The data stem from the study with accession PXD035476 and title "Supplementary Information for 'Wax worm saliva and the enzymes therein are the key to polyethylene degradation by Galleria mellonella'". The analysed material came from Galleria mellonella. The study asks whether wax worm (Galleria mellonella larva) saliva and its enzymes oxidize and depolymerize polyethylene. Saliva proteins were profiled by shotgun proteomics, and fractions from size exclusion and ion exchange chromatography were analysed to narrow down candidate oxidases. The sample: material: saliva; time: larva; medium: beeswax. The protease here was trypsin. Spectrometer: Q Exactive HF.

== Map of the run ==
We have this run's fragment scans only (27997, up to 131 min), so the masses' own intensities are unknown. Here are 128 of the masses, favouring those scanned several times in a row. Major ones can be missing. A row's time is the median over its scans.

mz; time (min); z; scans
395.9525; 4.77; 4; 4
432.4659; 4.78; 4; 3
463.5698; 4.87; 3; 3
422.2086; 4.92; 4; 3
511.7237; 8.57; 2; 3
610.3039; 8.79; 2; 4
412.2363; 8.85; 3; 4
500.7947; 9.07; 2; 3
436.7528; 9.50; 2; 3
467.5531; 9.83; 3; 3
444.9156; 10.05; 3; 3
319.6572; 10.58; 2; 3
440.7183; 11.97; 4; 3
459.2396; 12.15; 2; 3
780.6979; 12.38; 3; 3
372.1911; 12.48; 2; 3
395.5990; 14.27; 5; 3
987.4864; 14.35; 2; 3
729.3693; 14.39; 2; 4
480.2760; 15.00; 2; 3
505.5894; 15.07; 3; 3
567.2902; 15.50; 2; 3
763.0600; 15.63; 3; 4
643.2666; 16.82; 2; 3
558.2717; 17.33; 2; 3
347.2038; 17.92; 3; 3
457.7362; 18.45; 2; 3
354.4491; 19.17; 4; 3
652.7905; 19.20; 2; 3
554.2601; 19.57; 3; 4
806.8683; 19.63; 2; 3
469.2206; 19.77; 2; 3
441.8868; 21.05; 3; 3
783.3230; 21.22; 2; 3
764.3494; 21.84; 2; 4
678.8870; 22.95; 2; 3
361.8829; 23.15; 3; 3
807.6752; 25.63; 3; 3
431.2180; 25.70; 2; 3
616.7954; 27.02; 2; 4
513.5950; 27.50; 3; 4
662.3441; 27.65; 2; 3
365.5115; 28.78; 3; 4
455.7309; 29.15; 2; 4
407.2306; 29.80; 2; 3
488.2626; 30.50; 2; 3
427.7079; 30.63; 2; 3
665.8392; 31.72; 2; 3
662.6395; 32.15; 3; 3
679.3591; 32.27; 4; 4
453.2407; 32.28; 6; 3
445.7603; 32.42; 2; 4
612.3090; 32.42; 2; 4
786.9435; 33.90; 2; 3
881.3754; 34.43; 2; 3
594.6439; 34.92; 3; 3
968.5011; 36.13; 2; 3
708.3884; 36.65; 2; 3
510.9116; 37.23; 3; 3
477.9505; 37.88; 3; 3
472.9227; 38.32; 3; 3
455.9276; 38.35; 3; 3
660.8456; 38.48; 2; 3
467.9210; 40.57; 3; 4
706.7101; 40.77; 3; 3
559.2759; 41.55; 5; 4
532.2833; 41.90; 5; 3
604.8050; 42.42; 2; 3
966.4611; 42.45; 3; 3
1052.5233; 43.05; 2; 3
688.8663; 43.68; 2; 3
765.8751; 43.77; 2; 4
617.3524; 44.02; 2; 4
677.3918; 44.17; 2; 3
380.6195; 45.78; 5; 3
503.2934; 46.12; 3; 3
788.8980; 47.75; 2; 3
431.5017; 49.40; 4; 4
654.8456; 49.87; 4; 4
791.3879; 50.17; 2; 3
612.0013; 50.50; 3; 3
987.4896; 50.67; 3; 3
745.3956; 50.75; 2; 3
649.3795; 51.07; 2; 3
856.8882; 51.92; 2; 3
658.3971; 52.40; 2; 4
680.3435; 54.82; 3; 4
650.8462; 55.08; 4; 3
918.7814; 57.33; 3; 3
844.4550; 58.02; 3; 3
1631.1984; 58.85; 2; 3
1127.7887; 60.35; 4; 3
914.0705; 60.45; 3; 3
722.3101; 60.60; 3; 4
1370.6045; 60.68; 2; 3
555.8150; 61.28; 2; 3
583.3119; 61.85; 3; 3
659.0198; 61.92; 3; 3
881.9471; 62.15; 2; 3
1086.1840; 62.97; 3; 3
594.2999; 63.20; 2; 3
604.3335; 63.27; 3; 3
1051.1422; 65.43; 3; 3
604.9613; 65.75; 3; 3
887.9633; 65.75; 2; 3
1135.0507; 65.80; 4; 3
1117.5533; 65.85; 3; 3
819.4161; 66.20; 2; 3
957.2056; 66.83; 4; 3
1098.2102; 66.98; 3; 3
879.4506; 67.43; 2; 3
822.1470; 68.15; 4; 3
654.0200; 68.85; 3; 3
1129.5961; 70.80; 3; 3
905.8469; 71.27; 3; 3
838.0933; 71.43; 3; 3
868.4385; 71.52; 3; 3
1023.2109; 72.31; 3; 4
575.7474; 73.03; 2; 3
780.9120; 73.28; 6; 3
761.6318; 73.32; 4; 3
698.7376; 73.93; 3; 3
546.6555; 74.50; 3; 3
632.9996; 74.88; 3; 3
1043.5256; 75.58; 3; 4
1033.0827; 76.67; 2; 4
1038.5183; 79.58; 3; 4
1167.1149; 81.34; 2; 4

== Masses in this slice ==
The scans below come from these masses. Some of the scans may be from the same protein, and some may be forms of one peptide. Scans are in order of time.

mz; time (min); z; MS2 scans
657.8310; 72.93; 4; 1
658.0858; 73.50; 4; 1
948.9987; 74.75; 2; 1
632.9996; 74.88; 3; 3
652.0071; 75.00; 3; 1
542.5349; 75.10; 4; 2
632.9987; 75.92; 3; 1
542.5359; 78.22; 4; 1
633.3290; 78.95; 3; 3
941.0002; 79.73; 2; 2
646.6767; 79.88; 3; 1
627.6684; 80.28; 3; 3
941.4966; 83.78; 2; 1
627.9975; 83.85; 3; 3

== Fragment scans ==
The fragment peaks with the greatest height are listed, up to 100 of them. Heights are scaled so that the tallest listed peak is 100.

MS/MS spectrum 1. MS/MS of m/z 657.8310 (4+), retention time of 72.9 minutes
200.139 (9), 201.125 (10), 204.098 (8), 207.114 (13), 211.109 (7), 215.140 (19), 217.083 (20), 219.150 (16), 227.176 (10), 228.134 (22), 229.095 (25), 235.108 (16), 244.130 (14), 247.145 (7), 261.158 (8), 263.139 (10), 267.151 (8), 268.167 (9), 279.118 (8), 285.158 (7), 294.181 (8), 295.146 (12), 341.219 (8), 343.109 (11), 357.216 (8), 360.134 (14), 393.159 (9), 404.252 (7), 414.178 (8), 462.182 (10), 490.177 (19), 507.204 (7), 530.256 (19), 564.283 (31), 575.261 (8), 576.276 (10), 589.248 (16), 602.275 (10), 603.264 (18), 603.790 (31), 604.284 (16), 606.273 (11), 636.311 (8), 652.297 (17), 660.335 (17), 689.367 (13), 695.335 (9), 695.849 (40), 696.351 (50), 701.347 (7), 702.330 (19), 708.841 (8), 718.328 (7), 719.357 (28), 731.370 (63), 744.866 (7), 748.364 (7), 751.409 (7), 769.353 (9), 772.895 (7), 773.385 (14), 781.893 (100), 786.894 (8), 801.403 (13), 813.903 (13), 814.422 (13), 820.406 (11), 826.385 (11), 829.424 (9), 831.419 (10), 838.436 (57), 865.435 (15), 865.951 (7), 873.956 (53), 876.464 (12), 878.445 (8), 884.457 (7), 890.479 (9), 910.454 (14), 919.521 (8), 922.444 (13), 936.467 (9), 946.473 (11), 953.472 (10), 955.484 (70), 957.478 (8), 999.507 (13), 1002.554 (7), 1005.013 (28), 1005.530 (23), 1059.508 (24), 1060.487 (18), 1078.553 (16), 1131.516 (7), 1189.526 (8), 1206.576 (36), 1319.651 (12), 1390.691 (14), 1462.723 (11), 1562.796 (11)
Sequence: INGGMFVYALTAAIFHRSDC[Carbamidomethyl]SGIK, 0.90
Source protein: Basic juvenile hormone-suppressible protein 1 (LOC113509921, A0A6J1WF64)
Identified fragments: {"781.89": "y14²⁺", "955.48": "y17²⁺", "731.37": "y13²⁺", "838.44": "y15²⁺", "873.96": "y16²⁺", "696.35": "y12²⁺ 13C", "695.85": "y12²⁺", "1206.58": "y10", "564.28": "y5", "603.79": "y10²⁺", "719.36": "b7", "1005.01": "y18²⁺", "229.10": "internal NGG", "1059.51": "y9", "228.13": "b2", "702.33": "b7-NH3", "215.14": "internal LT", "530.26": "y9²⁺", "603.26": "b6-NH3", "660.34": "y11²⁺", "235.11": "internal YA", "1078.55": "y19²⁺", "219.15": "internal FV-CO", "865.44": "y16-NH3²⁺", "773.39": "y14-NH3²⁺", "360.13": "internal NGGM", "244.13": "internal TAA", "1390.69": "y12", "207.11": "internal YA-CO", "922.44": "y8", "1319.65": "y11", "946.47": "y17-H2O²⁺", "1562.80": "y14", "263.14": "internal VY", "602.28": "b6-H2O", "953.47": "b9", "200.14": "a2", "829.42": "y15-H2O²⁺", "393.16": "internal GGMF", "279.12": "internal MF", "357.22": "internal ALTA", "1189.53": "y10-NH3", "261.16": "internal IF", "247.15": "internal FV", "285.16": "b3", "701.35": "b7-H2O", "772.90": "y14-H2O²⁺", "404.25": "y4", "211.11": "b2-NH3"}

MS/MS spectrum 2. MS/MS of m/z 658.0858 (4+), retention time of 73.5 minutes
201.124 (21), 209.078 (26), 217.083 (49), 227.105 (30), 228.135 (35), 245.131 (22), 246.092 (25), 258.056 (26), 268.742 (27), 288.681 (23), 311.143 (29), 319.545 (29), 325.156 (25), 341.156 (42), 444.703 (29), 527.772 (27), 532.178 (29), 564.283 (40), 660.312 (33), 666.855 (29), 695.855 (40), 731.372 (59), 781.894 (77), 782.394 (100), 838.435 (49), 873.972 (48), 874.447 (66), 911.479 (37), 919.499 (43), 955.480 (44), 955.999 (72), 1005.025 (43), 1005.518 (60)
Sequence: INGGMFVYALTAAIFHRSDC[Carbamidomethyl]SGIK at M+1, 0.90
Source protein: Basic juvenile hormone-suppressible protein 1 (LOC113509921, A0A6J1WF64)
Identified fragments: {"782.39": "y14²⁺ 13C", "781.89": "y14²⁺", "1005.52": "y18²⁺ 13C", "731.37": "y13²⁺", "838.44": "y15²⁺", "955.48": "y17²⁺", "1005.03": "y18²⁺", "695.86": "y12²⁺", "564.28": "y5", "228.14": "b2", "325.16": "b4-NH3", "246.09": "internal GGM"}

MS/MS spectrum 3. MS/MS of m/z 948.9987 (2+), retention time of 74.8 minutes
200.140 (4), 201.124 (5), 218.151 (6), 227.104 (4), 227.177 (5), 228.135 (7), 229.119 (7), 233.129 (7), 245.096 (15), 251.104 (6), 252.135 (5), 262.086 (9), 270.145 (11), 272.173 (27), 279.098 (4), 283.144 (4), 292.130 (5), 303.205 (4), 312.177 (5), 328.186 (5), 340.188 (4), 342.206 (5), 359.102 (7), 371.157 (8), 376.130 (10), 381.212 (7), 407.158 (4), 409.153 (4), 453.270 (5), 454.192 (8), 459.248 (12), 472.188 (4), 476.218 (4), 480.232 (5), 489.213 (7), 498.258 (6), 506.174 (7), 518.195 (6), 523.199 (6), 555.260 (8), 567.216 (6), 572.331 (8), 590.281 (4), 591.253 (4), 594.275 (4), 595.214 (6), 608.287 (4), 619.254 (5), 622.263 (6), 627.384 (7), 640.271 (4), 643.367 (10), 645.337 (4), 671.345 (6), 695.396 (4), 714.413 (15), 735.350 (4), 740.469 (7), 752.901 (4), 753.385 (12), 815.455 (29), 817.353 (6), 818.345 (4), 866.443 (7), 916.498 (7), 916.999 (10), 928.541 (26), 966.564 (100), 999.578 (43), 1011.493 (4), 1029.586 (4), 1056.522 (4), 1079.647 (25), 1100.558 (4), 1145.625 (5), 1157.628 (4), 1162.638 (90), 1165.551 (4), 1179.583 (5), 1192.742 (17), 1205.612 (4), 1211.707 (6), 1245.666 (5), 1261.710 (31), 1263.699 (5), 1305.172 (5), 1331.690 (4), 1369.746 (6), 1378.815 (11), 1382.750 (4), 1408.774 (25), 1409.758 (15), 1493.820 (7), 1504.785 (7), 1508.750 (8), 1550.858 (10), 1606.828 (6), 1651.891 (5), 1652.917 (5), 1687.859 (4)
Sequence: INGGM[Oxidation]FVYALTAAIFHR, 0.99
Source protein: Basic juvenile hormone-suppressible protein 1 (LOC113509921, A0A6J1WF64)
Identified fragments: {"1162.64": "y10", "999.58": "y9", "1261.71": "y11", "815.46": "y7", "928.54": "y8", "1408.77": "y12", "714.41": "y6", "459.25": "y3", "917.00": "parent-CH4SO²⁺", "643.37": "y5", "376.13": "internal NGGM[Oxidation]", "262.09": "internal GGM[Oxidation]", "572.33": "y4", "228.14": "b2", "489.21": "b5", "1145.63": "y10-NH3", "619.25": "b6-NH3", "312.18": "y2", "735.35": "b7", "472.19": "b5-NH3", "409.15": "internal GGM[Oxidation]F", "200.14": "a2"}

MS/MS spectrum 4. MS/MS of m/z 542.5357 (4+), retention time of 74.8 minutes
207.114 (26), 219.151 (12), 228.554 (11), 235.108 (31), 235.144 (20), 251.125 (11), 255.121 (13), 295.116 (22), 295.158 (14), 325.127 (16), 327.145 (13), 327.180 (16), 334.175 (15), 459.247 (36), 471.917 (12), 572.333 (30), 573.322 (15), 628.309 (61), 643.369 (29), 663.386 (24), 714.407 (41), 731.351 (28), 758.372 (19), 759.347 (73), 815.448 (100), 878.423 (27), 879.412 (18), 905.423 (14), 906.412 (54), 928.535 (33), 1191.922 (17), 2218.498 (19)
Against scan 3, the neutral mass is about 270.13 Da heavier. Shared peaks include that scan's y3, y4, y5, y6, y7 and y8. Shifted by that mass: scan 3's b5 to 759.35 (b7 here).
Sequence: ERIN[Deamidated]GGMFVYALTAAIFHR, 0.90
Source protein: Basic juvenile hormone-suppressible protein 1 (LOC113509921, A0A6J1WF64)
Identified fragments: {"815.45": "y7", "759.35": "b7", "628.31": "b6", "906.41": "b8", "714.41": "y6", "459.25": "y3", "928.54": "y8", "235.11": "internal YA", "572.33": "y4", "643.37": "y5", "731.35": "a7", "878.42": "a8", "207.11": "internal YA-CO", "334.18": "internal VYA"}

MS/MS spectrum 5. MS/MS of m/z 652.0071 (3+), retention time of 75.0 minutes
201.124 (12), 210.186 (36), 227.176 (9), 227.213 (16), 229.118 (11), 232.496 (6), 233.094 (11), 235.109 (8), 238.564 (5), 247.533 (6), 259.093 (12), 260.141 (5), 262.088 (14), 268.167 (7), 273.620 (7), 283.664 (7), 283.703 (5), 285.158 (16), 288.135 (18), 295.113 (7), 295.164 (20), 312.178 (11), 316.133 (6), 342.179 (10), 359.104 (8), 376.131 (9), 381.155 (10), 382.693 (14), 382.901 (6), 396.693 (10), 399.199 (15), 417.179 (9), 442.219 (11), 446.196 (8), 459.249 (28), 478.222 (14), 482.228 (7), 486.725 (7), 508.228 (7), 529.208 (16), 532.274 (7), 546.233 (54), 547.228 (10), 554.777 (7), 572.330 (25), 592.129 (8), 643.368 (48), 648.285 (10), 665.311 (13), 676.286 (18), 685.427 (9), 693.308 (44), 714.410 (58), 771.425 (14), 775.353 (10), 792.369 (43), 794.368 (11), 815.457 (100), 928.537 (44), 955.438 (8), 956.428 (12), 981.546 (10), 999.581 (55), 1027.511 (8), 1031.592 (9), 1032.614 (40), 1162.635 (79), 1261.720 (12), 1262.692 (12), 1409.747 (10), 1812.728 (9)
Compared with scan 3, this peptide measures about 57.02 Da heavier. Recurring here: scan 3's y4, y5, y6, y7, y8, y9, y10 and y11. Moved by the same mass: scan 3's b2 to 285.16, b5 to 546.23, b7 to 792.37.
Sequence: [Carbamidomethyl]-INGGM[Oxidation]FVYALTAAIFHR, 0.70
Source protein: Basic juvenile hormone-suppressible protein 1 (LOC113509921, A0A6J1WF64), if the peptide is right
Identified fragments: {"815.46": "y7", "1162.64": "y10", "714.41": "y6", "999.58": "y9", "546.23": "b5", "643.37": "y5", "693.31": "b6", "928.54": "y8", "792.37": "b7", "459.25": "y3", "572.33": "y4", "676.29": "b6-NH3", "285.16": "b2", "529.21": "b5-NH3", "399.20": "b4", "262.09": "internal GGM[Oxidation]", "665.31": "a6", "1261.72": "y11", "442.22": "y3-NH3", "312.18": "y2", "342.18": "b3", "775.35": "b7-NH3", "376.13": "internal NGGM[Oxidation]", "955.44": "b8", "235.11": "internal YA", "295.11": "internal M[Oxidation]F"}

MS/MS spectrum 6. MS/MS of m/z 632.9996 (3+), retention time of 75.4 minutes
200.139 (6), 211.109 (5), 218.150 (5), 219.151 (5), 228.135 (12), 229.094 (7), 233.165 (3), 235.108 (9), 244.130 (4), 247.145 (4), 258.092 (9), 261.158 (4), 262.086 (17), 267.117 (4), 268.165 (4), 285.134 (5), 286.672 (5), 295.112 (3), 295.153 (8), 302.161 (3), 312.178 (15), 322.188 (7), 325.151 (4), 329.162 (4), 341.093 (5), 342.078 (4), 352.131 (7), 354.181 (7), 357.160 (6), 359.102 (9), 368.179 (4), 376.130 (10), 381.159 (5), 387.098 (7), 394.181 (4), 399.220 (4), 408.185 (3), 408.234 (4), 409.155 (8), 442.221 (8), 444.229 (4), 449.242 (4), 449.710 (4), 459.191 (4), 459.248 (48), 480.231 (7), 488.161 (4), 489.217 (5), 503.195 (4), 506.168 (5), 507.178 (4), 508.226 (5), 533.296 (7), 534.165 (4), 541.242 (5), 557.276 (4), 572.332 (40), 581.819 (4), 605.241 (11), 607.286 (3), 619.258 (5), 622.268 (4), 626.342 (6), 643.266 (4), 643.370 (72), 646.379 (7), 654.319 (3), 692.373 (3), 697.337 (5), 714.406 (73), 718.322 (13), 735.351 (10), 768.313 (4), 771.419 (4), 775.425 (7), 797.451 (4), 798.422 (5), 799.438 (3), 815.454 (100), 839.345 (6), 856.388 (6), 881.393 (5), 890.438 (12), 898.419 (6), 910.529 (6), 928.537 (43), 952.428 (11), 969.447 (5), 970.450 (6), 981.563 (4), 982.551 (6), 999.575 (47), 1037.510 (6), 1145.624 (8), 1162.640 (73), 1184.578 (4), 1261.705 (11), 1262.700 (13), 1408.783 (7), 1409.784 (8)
Same neutral mass as scan 3, in a different charge state. Recurring here: scan 3's y5, y6, y7, y8, y9, y10, y11 and y12.
Sequence: INGGM[Oxidation]FVYALTAAIFHR, 0.99
Source protein: Basic juvenile hormone-suppressible protein 1 (LOC113509921, A0A6J1WF64)
Identified fragments: {"815.45": "y7", "1162.64": "y10", "714.41": "y6", "643.37": "y5", "459.25": "y3", "999.58": "y9", "928.54": "y8", "572.33": "y4", "262.09": "internal GGM[Oxidation]", "312.18": "y2", "1262.70": "y11 13C", "718.32": "b7-NH3", "228.14": "b2", "1261.71": "y11", "952.43": "b9-NH3", "735.35": "b7", "376.13": "internal NGGM[Oxidation]", "235.11": "internal YA", "442.22": "y3-NH3", "1409.78": "y12 13C", "409.16": "internal GGM[Oxidation]F", "295.15": "y2-NH3", "1145.62": "y10-NH3", "1408.78": "y12", "229.09": "internal NGG", "352.13": "internal GM[Oxidation]F", "322.19": "y5²⁺", "200.14": "a2", "898.42": "b8", "982.55": "y9-NH3", "910.53": "y8-H2O", "626.34": "y5-NH3", "489.22": "b5", "219.15": "internal FV-CO", "211.11": "b2-NH3", "285.13": "internal FH", "969.45": "b9", "619.26": "b6-NH3", "798.42": "y7-NH3", "286.67": "y4²⁺", "881.39": "b8-NH3", "244.13": "internal TAA", "408.23": "y7²⁺", "449.24": "internal YALT", "247.15": "internal FV", "399.22": "y7-H2O²⁺", "797.45": "y7-H2O", "261.16": "internal IF", "267.12": "internal M[Oxidation]F-CO", "981.56": "y9-H2O", "581.82": "y10²⁺", "325.15": "b4-NH3", "394.18": "internal M[Oxidation]FV", "295.11": "internal M[Oxidation]F", "233.17": "internal IF-CO"}

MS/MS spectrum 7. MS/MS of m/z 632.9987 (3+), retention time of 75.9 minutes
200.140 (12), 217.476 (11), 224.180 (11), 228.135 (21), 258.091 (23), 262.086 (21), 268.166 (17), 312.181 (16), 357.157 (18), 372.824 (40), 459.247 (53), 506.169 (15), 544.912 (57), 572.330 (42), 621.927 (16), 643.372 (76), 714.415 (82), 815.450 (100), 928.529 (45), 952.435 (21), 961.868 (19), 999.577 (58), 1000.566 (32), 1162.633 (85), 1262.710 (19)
Same precursor as scan 6. Recurring here: that scan's y3, y4, y5, y6, y7, y8, y9 and y10.
Sequence: INGGM[Oxidation]FVYALTAAIFHR, 0.99
Source protein: Basic juvenile hormone-suppressible protein 1 (LOC113509921, A0A6J1WF64)
Identified fragments: {"815.45": "y7", "1162.63": "y10", "714.42": "y6", "643.37": "y5", "999.58": "y9", "459.25": "y3", "928.53": "y8", "572.33": "y4", "262.09": "internal GGM[Oxidation]", "952.44": "b9-NH3", "228.14": "b2", "312.18": "y2", "200.14": "a2"}

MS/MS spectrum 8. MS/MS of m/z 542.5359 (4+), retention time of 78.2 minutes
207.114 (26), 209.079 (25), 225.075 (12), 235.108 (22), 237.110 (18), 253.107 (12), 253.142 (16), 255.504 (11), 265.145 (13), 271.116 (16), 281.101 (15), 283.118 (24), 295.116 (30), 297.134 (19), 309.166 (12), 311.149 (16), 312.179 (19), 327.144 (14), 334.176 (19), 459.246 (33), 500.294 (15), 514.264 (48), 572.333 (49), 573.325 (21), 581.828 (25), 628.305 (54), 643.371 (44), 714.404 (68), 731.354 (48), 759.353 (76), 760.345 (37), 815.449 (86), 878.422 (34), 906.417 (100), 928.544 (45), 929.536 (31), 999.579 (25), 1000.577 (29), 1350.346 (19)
Same precursor as scan 4, but 3 min later. Recurring here: that scan's b7, b8, y3, y4, y5, y6, y7 and y8.
Sequence: ERIN[Deamidated]GGMFVYALTAAIFHR, 0.95
Source protein: Basic juvenile hormone-suppressible protein 1 (LOC113509921, A0A6J1WF64)
Identified fragments: {"906.42": "b8", "815.45": "y7", "759.35": "b7", "714.40": "y6", "628.31": "b6", "572.33": "y4", "514.26": "b4", "731.35": "a7", "928.54": "y8", "643.37": "y5", "878.42": "a8", "459.25": "y3", "1000.58": "y9 13C", "207.11": "internal YA-CO", "999.58": "y9", "581.83": "y10²⁺", "235.11": "internal YA", "334.18": "internal VYA", "312.18": "y2", "500.29": "y9²⁺"}

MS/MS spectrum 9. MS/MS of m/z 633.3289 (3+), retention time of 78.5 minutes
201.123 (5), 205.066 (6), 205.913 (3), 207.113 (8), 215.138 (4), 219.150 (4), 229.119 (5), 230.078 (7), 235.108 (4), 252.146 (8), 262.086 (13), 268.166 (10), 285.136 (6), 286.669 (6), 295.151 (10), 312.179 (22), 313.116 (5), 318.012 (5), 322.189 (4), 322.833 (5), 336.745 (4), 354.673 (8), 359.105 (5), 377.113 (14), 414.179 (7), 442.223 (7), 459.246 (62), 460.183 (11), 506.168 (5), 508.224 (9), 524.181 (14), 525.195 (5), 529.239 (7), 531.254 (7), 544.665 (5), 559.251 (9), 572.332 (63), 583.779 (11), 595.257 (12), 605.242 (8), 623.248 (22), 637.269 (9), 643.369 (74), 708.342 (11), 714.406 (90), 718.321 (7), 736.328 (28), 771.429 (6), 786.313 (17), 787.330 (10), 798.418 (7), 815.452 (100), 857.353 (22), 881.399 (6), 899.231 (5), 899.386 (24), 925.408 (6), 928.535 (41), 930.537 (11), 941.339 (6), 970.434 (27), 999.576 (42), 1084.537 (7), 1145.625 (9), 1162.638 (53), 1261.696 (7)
Against scan 3, the neutral mass is about 0.98 Da heavier. Recurring here: scan 3's y4, y5, y6, y7, y8, y9, y10 and y11. Shifted by that mass: that scan's b2 to 229.12, b7 to 736.33.
Sequence: IN[Deamidated]GGM[Oxidation]FVYALTAAIFHR, 0.98
Source protein: Basic juvenile hormone-suppressible protein 1 (LOC113509921, A0A6J1WF64)
Identified fragments: {"815.45": "y7", "714.41": "y6", "643.37": "y5", "572.33": "y4", "459.25": "y3", "1162.64": "y10", "999.58": "y9", "928.54": "y8", "736.33": "b7", "970.43": "b9", "899.39": "b8", "312.18": "y2", "377.11": "internal N[Deamidated]GGM[Oxidation]", "262.09": "internal GGM[Oxidation]", "708.34": "a7", "295.15": "y2-NH3", "1145.63": "y10-NH3", "637.27": "b6", "207.11": "internal YA-CO", "1261.70": "y11", "718.32": "b7-H2O", "442.22": "y3-NH3", "798.42": "y7-NH3", "230.08": "internal N[Deamidated]GG", "285.14": "internal FH", "881.40": "b8-H2O", "205.07": "internal GM[Oxidation]", "286.67": "y4²⁺", "201.12": "a2", "229.12": "b2", "322.19": "y5²⁺", "215.14": "internal LT", "235.11": "internal YA"}

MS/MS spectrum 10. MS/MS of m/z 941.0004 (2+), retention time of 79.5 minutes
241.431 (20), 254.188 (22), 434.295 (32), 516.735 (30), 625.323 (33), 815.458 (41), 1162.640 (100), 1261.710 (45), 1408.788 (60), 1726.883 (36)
Compared with scan 6, the neutral mass is about 15.99 Da lighter. Recurring here: scan 6's y7, y10, y11 and y12.
Sequence: INGGMFVYALTAAIFHR, 0.90
Source protein: Basic juvenile hormone-suppressible protein 1 (LOC113509921, A0A6J1WF64)
Identified fragments: {"1162.64": "y10", "1408.79": "y12", "1261.71": "y11", "815.46": "y7"}

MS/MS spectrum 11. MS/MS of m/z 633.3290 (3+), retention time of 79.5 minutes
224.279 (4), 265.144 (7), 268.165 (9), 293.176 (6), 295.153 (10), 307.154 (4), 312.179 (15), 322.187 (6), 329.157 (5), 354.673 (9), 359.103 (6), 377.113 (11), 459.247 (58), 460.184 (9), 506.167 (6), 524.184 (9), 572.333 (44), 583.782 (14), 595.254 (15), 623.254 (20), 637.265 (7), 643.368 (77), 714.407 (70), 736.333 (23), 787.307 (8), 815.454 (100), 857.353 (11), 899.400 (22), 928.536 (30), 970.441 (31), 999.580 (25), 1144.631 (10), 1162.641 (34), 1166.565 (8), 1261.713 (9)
The same precursor as scan 9. Recurring here: that scan's y5, y5²⁺, y6, y7, y8, y9, y10 and y11.
Sequence: IN[Deamidated]GGM[Oxidation]FVYALTAAIFHR, 0.95
Source protein: Basic juvenile hormone-suppressible protein 1 (LOC113509921, A0A6J1WF64)
Identified fragments: {"815.45": "y7", "643.37": "y5", "714.41": "y6", "459.25": "y3", "572.33": "y4", "1162.64": "y10", "970.44": "b9", "928.54": "y8", "999.58": "y9", "736.33": "b7", "899.40": "b8", "312.18": "y2", "377.11": "internal N[Deamidated]GGM[Oxidation]", "1144.63": "y10-H2O", "295.15": "y2-NH3", "1261.71": "y11", "1166.57": "b11-H2O", "637.27": "b6", "322.19": "y5²⁺"}

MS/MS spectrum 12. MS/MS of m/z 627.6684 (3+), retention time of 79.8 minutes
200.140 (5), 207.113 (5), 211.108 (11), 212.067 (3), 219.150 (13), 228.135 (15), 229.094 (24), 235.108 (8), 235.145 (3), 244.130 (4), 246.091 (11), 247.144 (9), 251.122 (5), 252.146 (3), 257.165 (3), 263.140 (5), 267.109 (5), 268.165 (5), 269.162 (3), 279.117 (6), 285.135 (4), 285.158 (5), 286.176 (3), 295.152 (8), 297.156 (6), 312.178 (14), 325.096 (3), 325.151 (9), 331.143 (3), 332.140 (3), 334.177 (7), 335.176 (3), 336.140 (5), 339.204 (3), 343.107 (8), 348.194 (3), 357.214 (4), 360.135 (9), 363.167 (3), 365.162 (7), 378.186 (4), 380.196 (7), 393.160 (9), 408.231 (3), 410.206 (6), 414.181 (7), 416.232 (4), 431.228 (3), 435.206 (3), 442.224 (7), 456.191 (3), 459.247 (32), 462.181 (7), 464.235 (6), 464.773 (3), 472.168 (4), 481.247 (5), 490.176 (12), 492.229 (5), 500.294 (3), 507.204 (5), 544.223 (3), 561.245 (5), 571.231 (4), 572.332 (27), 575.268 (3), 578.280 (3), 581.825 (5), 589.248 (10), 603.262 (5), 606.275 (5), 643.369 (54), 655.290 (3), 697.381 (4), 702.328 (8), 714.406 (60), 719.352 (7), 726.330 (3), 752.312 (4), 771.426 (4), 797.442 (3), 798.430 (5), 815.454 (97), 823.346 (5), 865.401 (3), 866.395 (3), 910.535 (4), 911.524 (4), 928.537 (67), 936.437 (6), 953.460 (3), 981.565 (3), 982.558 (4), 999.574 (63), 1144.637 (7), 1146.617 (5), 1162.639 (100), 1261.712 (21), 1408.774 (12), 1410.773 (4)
Same neutral mass as scan 10, at another charge and at about the same time. Shared peaks include scan 10's y7, y10, y11 and y12.
Sequence: INGGMFVYALTAAIFHR, 0.99
Source protein: Basic juvenile hormone-suppressible protein 1 (LOC113509921, A0A6J1WF64)
Identified fragments: {"1162.64": "y10", "815.45": "y7", "928.54": "y8", "999.57": "y9", "714.41": "y6", "643.37": "y5", "459.25": "y3", "572.33": "y4", "229.09": "internal NGG", "1261.71": "y11", "228.14": "b2", "312.18": "y2", "219.15": "internal FV-CO", "1408.77": "y12", "211.11": "b2-NH3", "246.09": "internal GGM", "360.14": "internal NGGM", "247.14": "internal FV", "325.15": "b4-NH3", "393.16": "internal GGMF", "235.11": "internal YA", "702.33": "b7-NH3", "295.15": "y2-NH3", "719.35": "b7", "1144.64": "y10-H2O", "334.18": "internal VYA", "442.22": "y3-NH3", "410.21": "internal FVY", "279.12": "internal MF", "936.44": "b9-NH3", "263.14": "internal VY", "200.14": "a2", "798.43": "y7-NH3", "336.14": "internal GMF", "207.11": "internal YA-CO", "581.83": "y10²⁺", "251.12": "internal MF-CO", "268.17": "internal ALT-H2O", "603.26": "b6-NH3", "481.25": "internal FVYA", "285.16": "b3", "378.19": "internal MFV", "697.38": "y6-NH3", "982.56": "y9-NH3", "357.21": "internal ALTA", "285.14": "internal FH", "244.13": "internal TAA", "910.54": "y8-H2O", "500.29": "y9²⁺", "464.77": "y8²⁺", "953.46": "b9", "235.15": "internal VY-CO", "408.23": "y7²⁺", "981.57": "y9-H2O", "456.19": "b5-NH3", "797.44": "y7-H2O", "865.40": "b8-NH3", "435.21": "internal GMFV", "286.18": "internal ALT", "257.17": "a3", "348.19": "internal YAL"}

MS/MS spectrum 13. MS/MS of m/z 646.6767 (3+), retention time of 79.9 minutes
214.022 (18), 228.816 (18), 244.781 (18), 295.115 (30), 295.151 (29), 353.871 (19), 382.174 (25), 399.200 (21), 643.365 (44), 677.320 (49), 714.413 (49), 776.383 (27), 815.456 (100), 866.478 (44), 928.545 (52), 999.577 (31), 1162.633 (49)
Against scan 12, this peptide measures about 57.02 Da heavier. The peaks in common include that scan's y5, y6, y7, y8, y9 and y10. Shifted by that mass: scan 12's b7 to 776.38.
Sequence: [Carbamidomethyl]-INGGMFVYALTAAIFHR, 0.75
Source protein: Basic juvenile hormone-suppressible protein 1 (LOC113509921, A0A6J1WF64), if the peptide is right
Identified fragments: {"815.46": "y7", "928.55": "y8", "714.41": "y6", "1162.63": "y10", "677.32": "b6", "643.37": "y5", "999.58": "y9", "295.15": "y2-NH3", "776.38": "b7", "382.17": "b4-NH3", "399.20": "b4"}

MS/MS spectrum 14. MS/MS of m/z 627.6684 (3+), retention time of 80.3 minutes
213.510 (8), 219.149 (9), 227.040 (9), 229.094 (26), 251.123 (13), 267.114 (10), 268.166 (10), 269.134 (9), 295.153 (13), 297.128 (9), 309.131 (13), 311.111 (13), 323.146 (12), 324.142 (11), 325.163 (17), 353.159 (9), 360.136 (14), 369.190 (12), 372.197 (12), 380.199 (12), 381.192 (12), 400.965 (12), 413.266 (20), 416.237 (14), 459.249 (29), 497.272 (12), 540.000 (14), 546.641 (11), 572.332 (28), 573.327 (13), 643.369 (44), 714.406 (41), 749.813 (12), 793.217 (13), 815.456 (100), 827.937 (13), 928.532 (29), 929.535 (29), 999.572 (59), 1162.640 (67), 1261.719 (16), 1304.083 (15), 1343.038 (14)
The same precursor as scan 12. Recurring here: scan 12's y4, y5, y6, y7, y8, y9, y10 and y11.
Sequence: INGGMFVYALTAAIFHR, 0.99
Source protein: Basic juvenile hormone-suppressible protein 1 (LOC113509921, A0A6J1WF64)
Identified fragments: {"815.46": "y7", "1162.64": "y10", "999.57": "y9", "643.37": "y5", "714.41": "y6", "929.54": "y8 13C", "459.25": "y3", "928.53": "y8", "572.33": "y4", "229.09": "internal NGG", "1261.72": "y11", "360.14": "internal NGGM", "295.15": "y2-NH3"}

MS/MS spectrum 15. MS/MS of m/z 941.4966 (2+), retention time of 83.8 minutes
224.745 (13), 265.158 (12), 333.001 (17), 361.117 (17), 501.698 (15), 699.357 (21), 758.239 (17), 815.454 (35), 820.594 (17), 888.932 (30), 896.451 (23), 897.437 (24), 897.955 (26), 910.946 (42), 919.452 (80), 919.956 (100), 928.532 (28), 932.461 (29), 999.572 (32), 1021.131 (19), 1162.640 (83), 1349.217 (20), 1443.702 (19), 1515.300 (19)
Sequence: INGGMFVYALTAAIFHR at M+1, 0.55; IN[Deamidated]GGMFVYALTAAIFHR, 0.30
Source protein: Basic juvenile hormone-suppressible protein 1 (LOC113509921, A0A6J1WF64)
Identified fragments for the first candidate: {"1162.64": "y10", "815.45": "y7", "999.57": "y9", "928.53": "y8"}

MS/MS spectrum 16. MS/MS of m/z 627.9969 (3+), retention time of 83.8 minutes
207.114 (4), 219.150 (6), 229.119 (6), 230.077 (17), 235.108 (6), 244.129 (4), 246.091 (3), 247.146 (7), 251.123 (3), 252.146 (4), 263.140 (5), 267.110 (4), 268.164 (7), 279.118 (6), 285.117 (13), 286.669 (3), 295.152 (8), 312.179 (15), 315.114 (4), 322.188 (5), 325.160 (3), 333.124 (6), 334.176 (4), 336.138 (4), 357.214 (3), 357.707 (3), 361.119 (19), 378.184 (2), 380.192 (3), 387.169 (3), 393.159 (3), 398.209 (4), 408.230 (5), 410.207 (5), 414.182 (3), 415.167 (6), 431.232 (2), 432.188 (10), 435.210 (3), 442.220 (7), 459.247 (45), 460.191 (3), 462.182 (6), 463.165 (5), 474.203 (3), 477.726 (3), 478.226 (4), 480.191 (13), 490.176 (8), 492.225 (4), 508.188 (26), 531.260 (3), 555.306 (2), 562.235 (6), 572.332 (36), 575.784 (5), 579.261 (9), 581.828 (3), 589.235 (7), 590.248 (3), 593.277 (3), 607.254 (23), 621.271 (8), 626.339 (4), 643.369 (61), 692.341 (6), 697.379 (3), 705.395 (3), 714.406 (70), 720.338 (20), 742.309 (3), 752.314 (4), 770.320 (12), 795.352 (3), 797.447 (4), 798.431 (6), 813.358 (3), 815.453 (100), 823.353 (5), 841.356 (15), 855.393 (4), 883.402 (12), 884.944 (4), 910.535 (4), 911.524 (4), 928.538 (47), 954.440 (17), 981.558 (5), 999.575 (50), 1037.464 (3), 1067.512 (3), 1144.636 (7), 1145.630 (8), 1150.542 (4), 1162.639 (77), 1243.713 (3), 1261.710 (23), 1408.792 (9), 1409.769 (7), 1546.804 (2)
Relative to scan 10, the neutral mass is about 0.98 Da heavier. Shared peaks include scan 10's y7, y10 and y11.
Sequence: IN[Deamidated]GGMFVYALTAAIFHR, 0.99
Source protein: Basic juvenile hormone-suppressible protein 1 (LOC113509921, A0A6J1WF64)
Identified fragments: {"815.45": "y7", "1162.64": "y10", "714.41": "y6", "643.37": "y5", "999.58": "y9", "928.54": "y8", "459.25": "y3", "572.33": "y4", "1261.71": "y11", "720.34": "b7", "361.12": "internal N[Deamidated]GGM", "230.08": "internal N[Deamidated]GG", "954.44": "b9", "312.18": "y2", "883.40": "b8", "621.27": "b6", "295.15": "y2-NH3", "1145.63": "y10-H2O 13C", "442.22": "y3-NH3", "247.15": "internal FV", "1144.64": "y10-H2O", "229.12": "b2", "219.15": "internal FV-CO", "279.12": "internal MF", "235.11": "internal YA", "692.34": "a7", "798.43": "y7-NH3", "408.23": "y7²⁺", "410.21": "internal FVY", "322.19": "y5²⁺", "981.56": "y9-H2O", "263.14": "internal VY", "336.14": "internal GMF", "334.18": "internal VYA", "910.54": "y8-H2O", "626.34": "y5-NH3", "207.11": "internal YA-CO", "244.13": "internal TAA", "797.45": "y7-H2O", "884.94": "y16²⁺", "697.38": "y6-NH3", "251.12": "internal MF-CO", "593.28": "a6", "393.16": "internal GGMF", "581.83": "y10²⁺", "246.09": "internal GGM", "357.71": "y6²⁺", "286.67": "y4²⁺", "357.21": "internal ALTA", "435.21": "internal GMFV", "474.20": "b5", "378.18": "internal MFV", "555.31": "y4-NH3"}

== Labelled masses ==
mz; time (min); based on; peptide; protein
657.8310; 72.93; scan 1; INGGMFVYALTAAIFHRSDC[Carbamidomethyl]SGIK; Basic juvenile hormone-suppressible protein 1 (A0A6J1WF64)
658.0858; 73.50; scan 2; INGGMFVYALTAAIFHRSDC[Carbamidomethyl]SGIK at M+1; Basic juvenile hormone-suppressible protein 1 (A0A6J1WF64)
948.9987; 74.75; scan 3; INGGM[Oxidation]FVYALTAAIFHR; Basic juvenile hormone-suppressible protein 1 (A0A6J1WF64)
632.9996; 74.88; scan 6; INGGM[Oxidation]FVYALTAAIFHR; Basic juvenile hormone-suppressible protein 1 (A0A6J1WF64)
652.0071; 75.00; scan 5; [Carbamidomethyl]-INGGM[Oxidation]FVYALTAAIFHR (uncertain); Basic juvenile hormone-suppressible protein 1 (A0A6J1WF64), if the peptide is right
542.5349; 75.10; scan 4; ERIN[Deamidated]GGMFVYALTAAIFHR; Basic juvenile hormone-suppressible protein 1 (A0A6J1WF64)
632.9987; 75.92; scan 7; INGGM[Oxidation]FVYALTAAIFHR; Basic juvenile hormone-suppressible protein 1 (A0A6J1WF64)
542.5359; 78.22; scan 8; ERIN[Deamidated]GGMFVYALTAAIFHR; Basic juvenile hormone-suppressible protein 1 (A0A6J1WF64)
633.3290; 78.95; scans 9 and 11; IN[Deamidated]GGM[Oxidation]FVYALTAAIFHR; Basic juvenile hormone-suppressible protein 1 (A0A6J1WF64)
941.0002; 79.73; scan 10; INGGMFVYALTAAIFHR; Basic juvenile hormone-suppressible protein 1 (A0A6J1WF64)
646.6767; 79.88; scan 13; [Carbamidomethyl]-INGGMFVYALTAAIFHR (uncertain); Basic juvenile hormone-suppressible protein 1 (A0A6J1WF64), if the peptide is right
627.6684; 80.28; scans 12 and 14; INGGMFVYALTAAIFHR; Basic juvenile hormone-suppressible protein 1 (A0A6J1WF64)
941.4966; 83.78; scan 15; INGGMFVYALTAAIFHR at M+1 (uncertain); Basic juvenile hormone-suppressible protein 1 (A0A6J1WF64)
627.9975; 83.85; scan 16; IN[Deamidated]GGMFVYALTAAIFHR; Basic juvenile hormone-suppressible protein 1 (A0A6J1WF64)

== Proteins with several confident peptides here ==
- Scans 1, 2, 3, 4, 6, 7, 8, 9, 10, 11, 12, 14, 15 and 16: 3 peptides of Basic juvenile hormone-suppressible protein 1 (LOC113509921, A0A6J1WF64). These scans cover residues 140-165 of its 752 residues. Scans 5 and 13 may belong here too.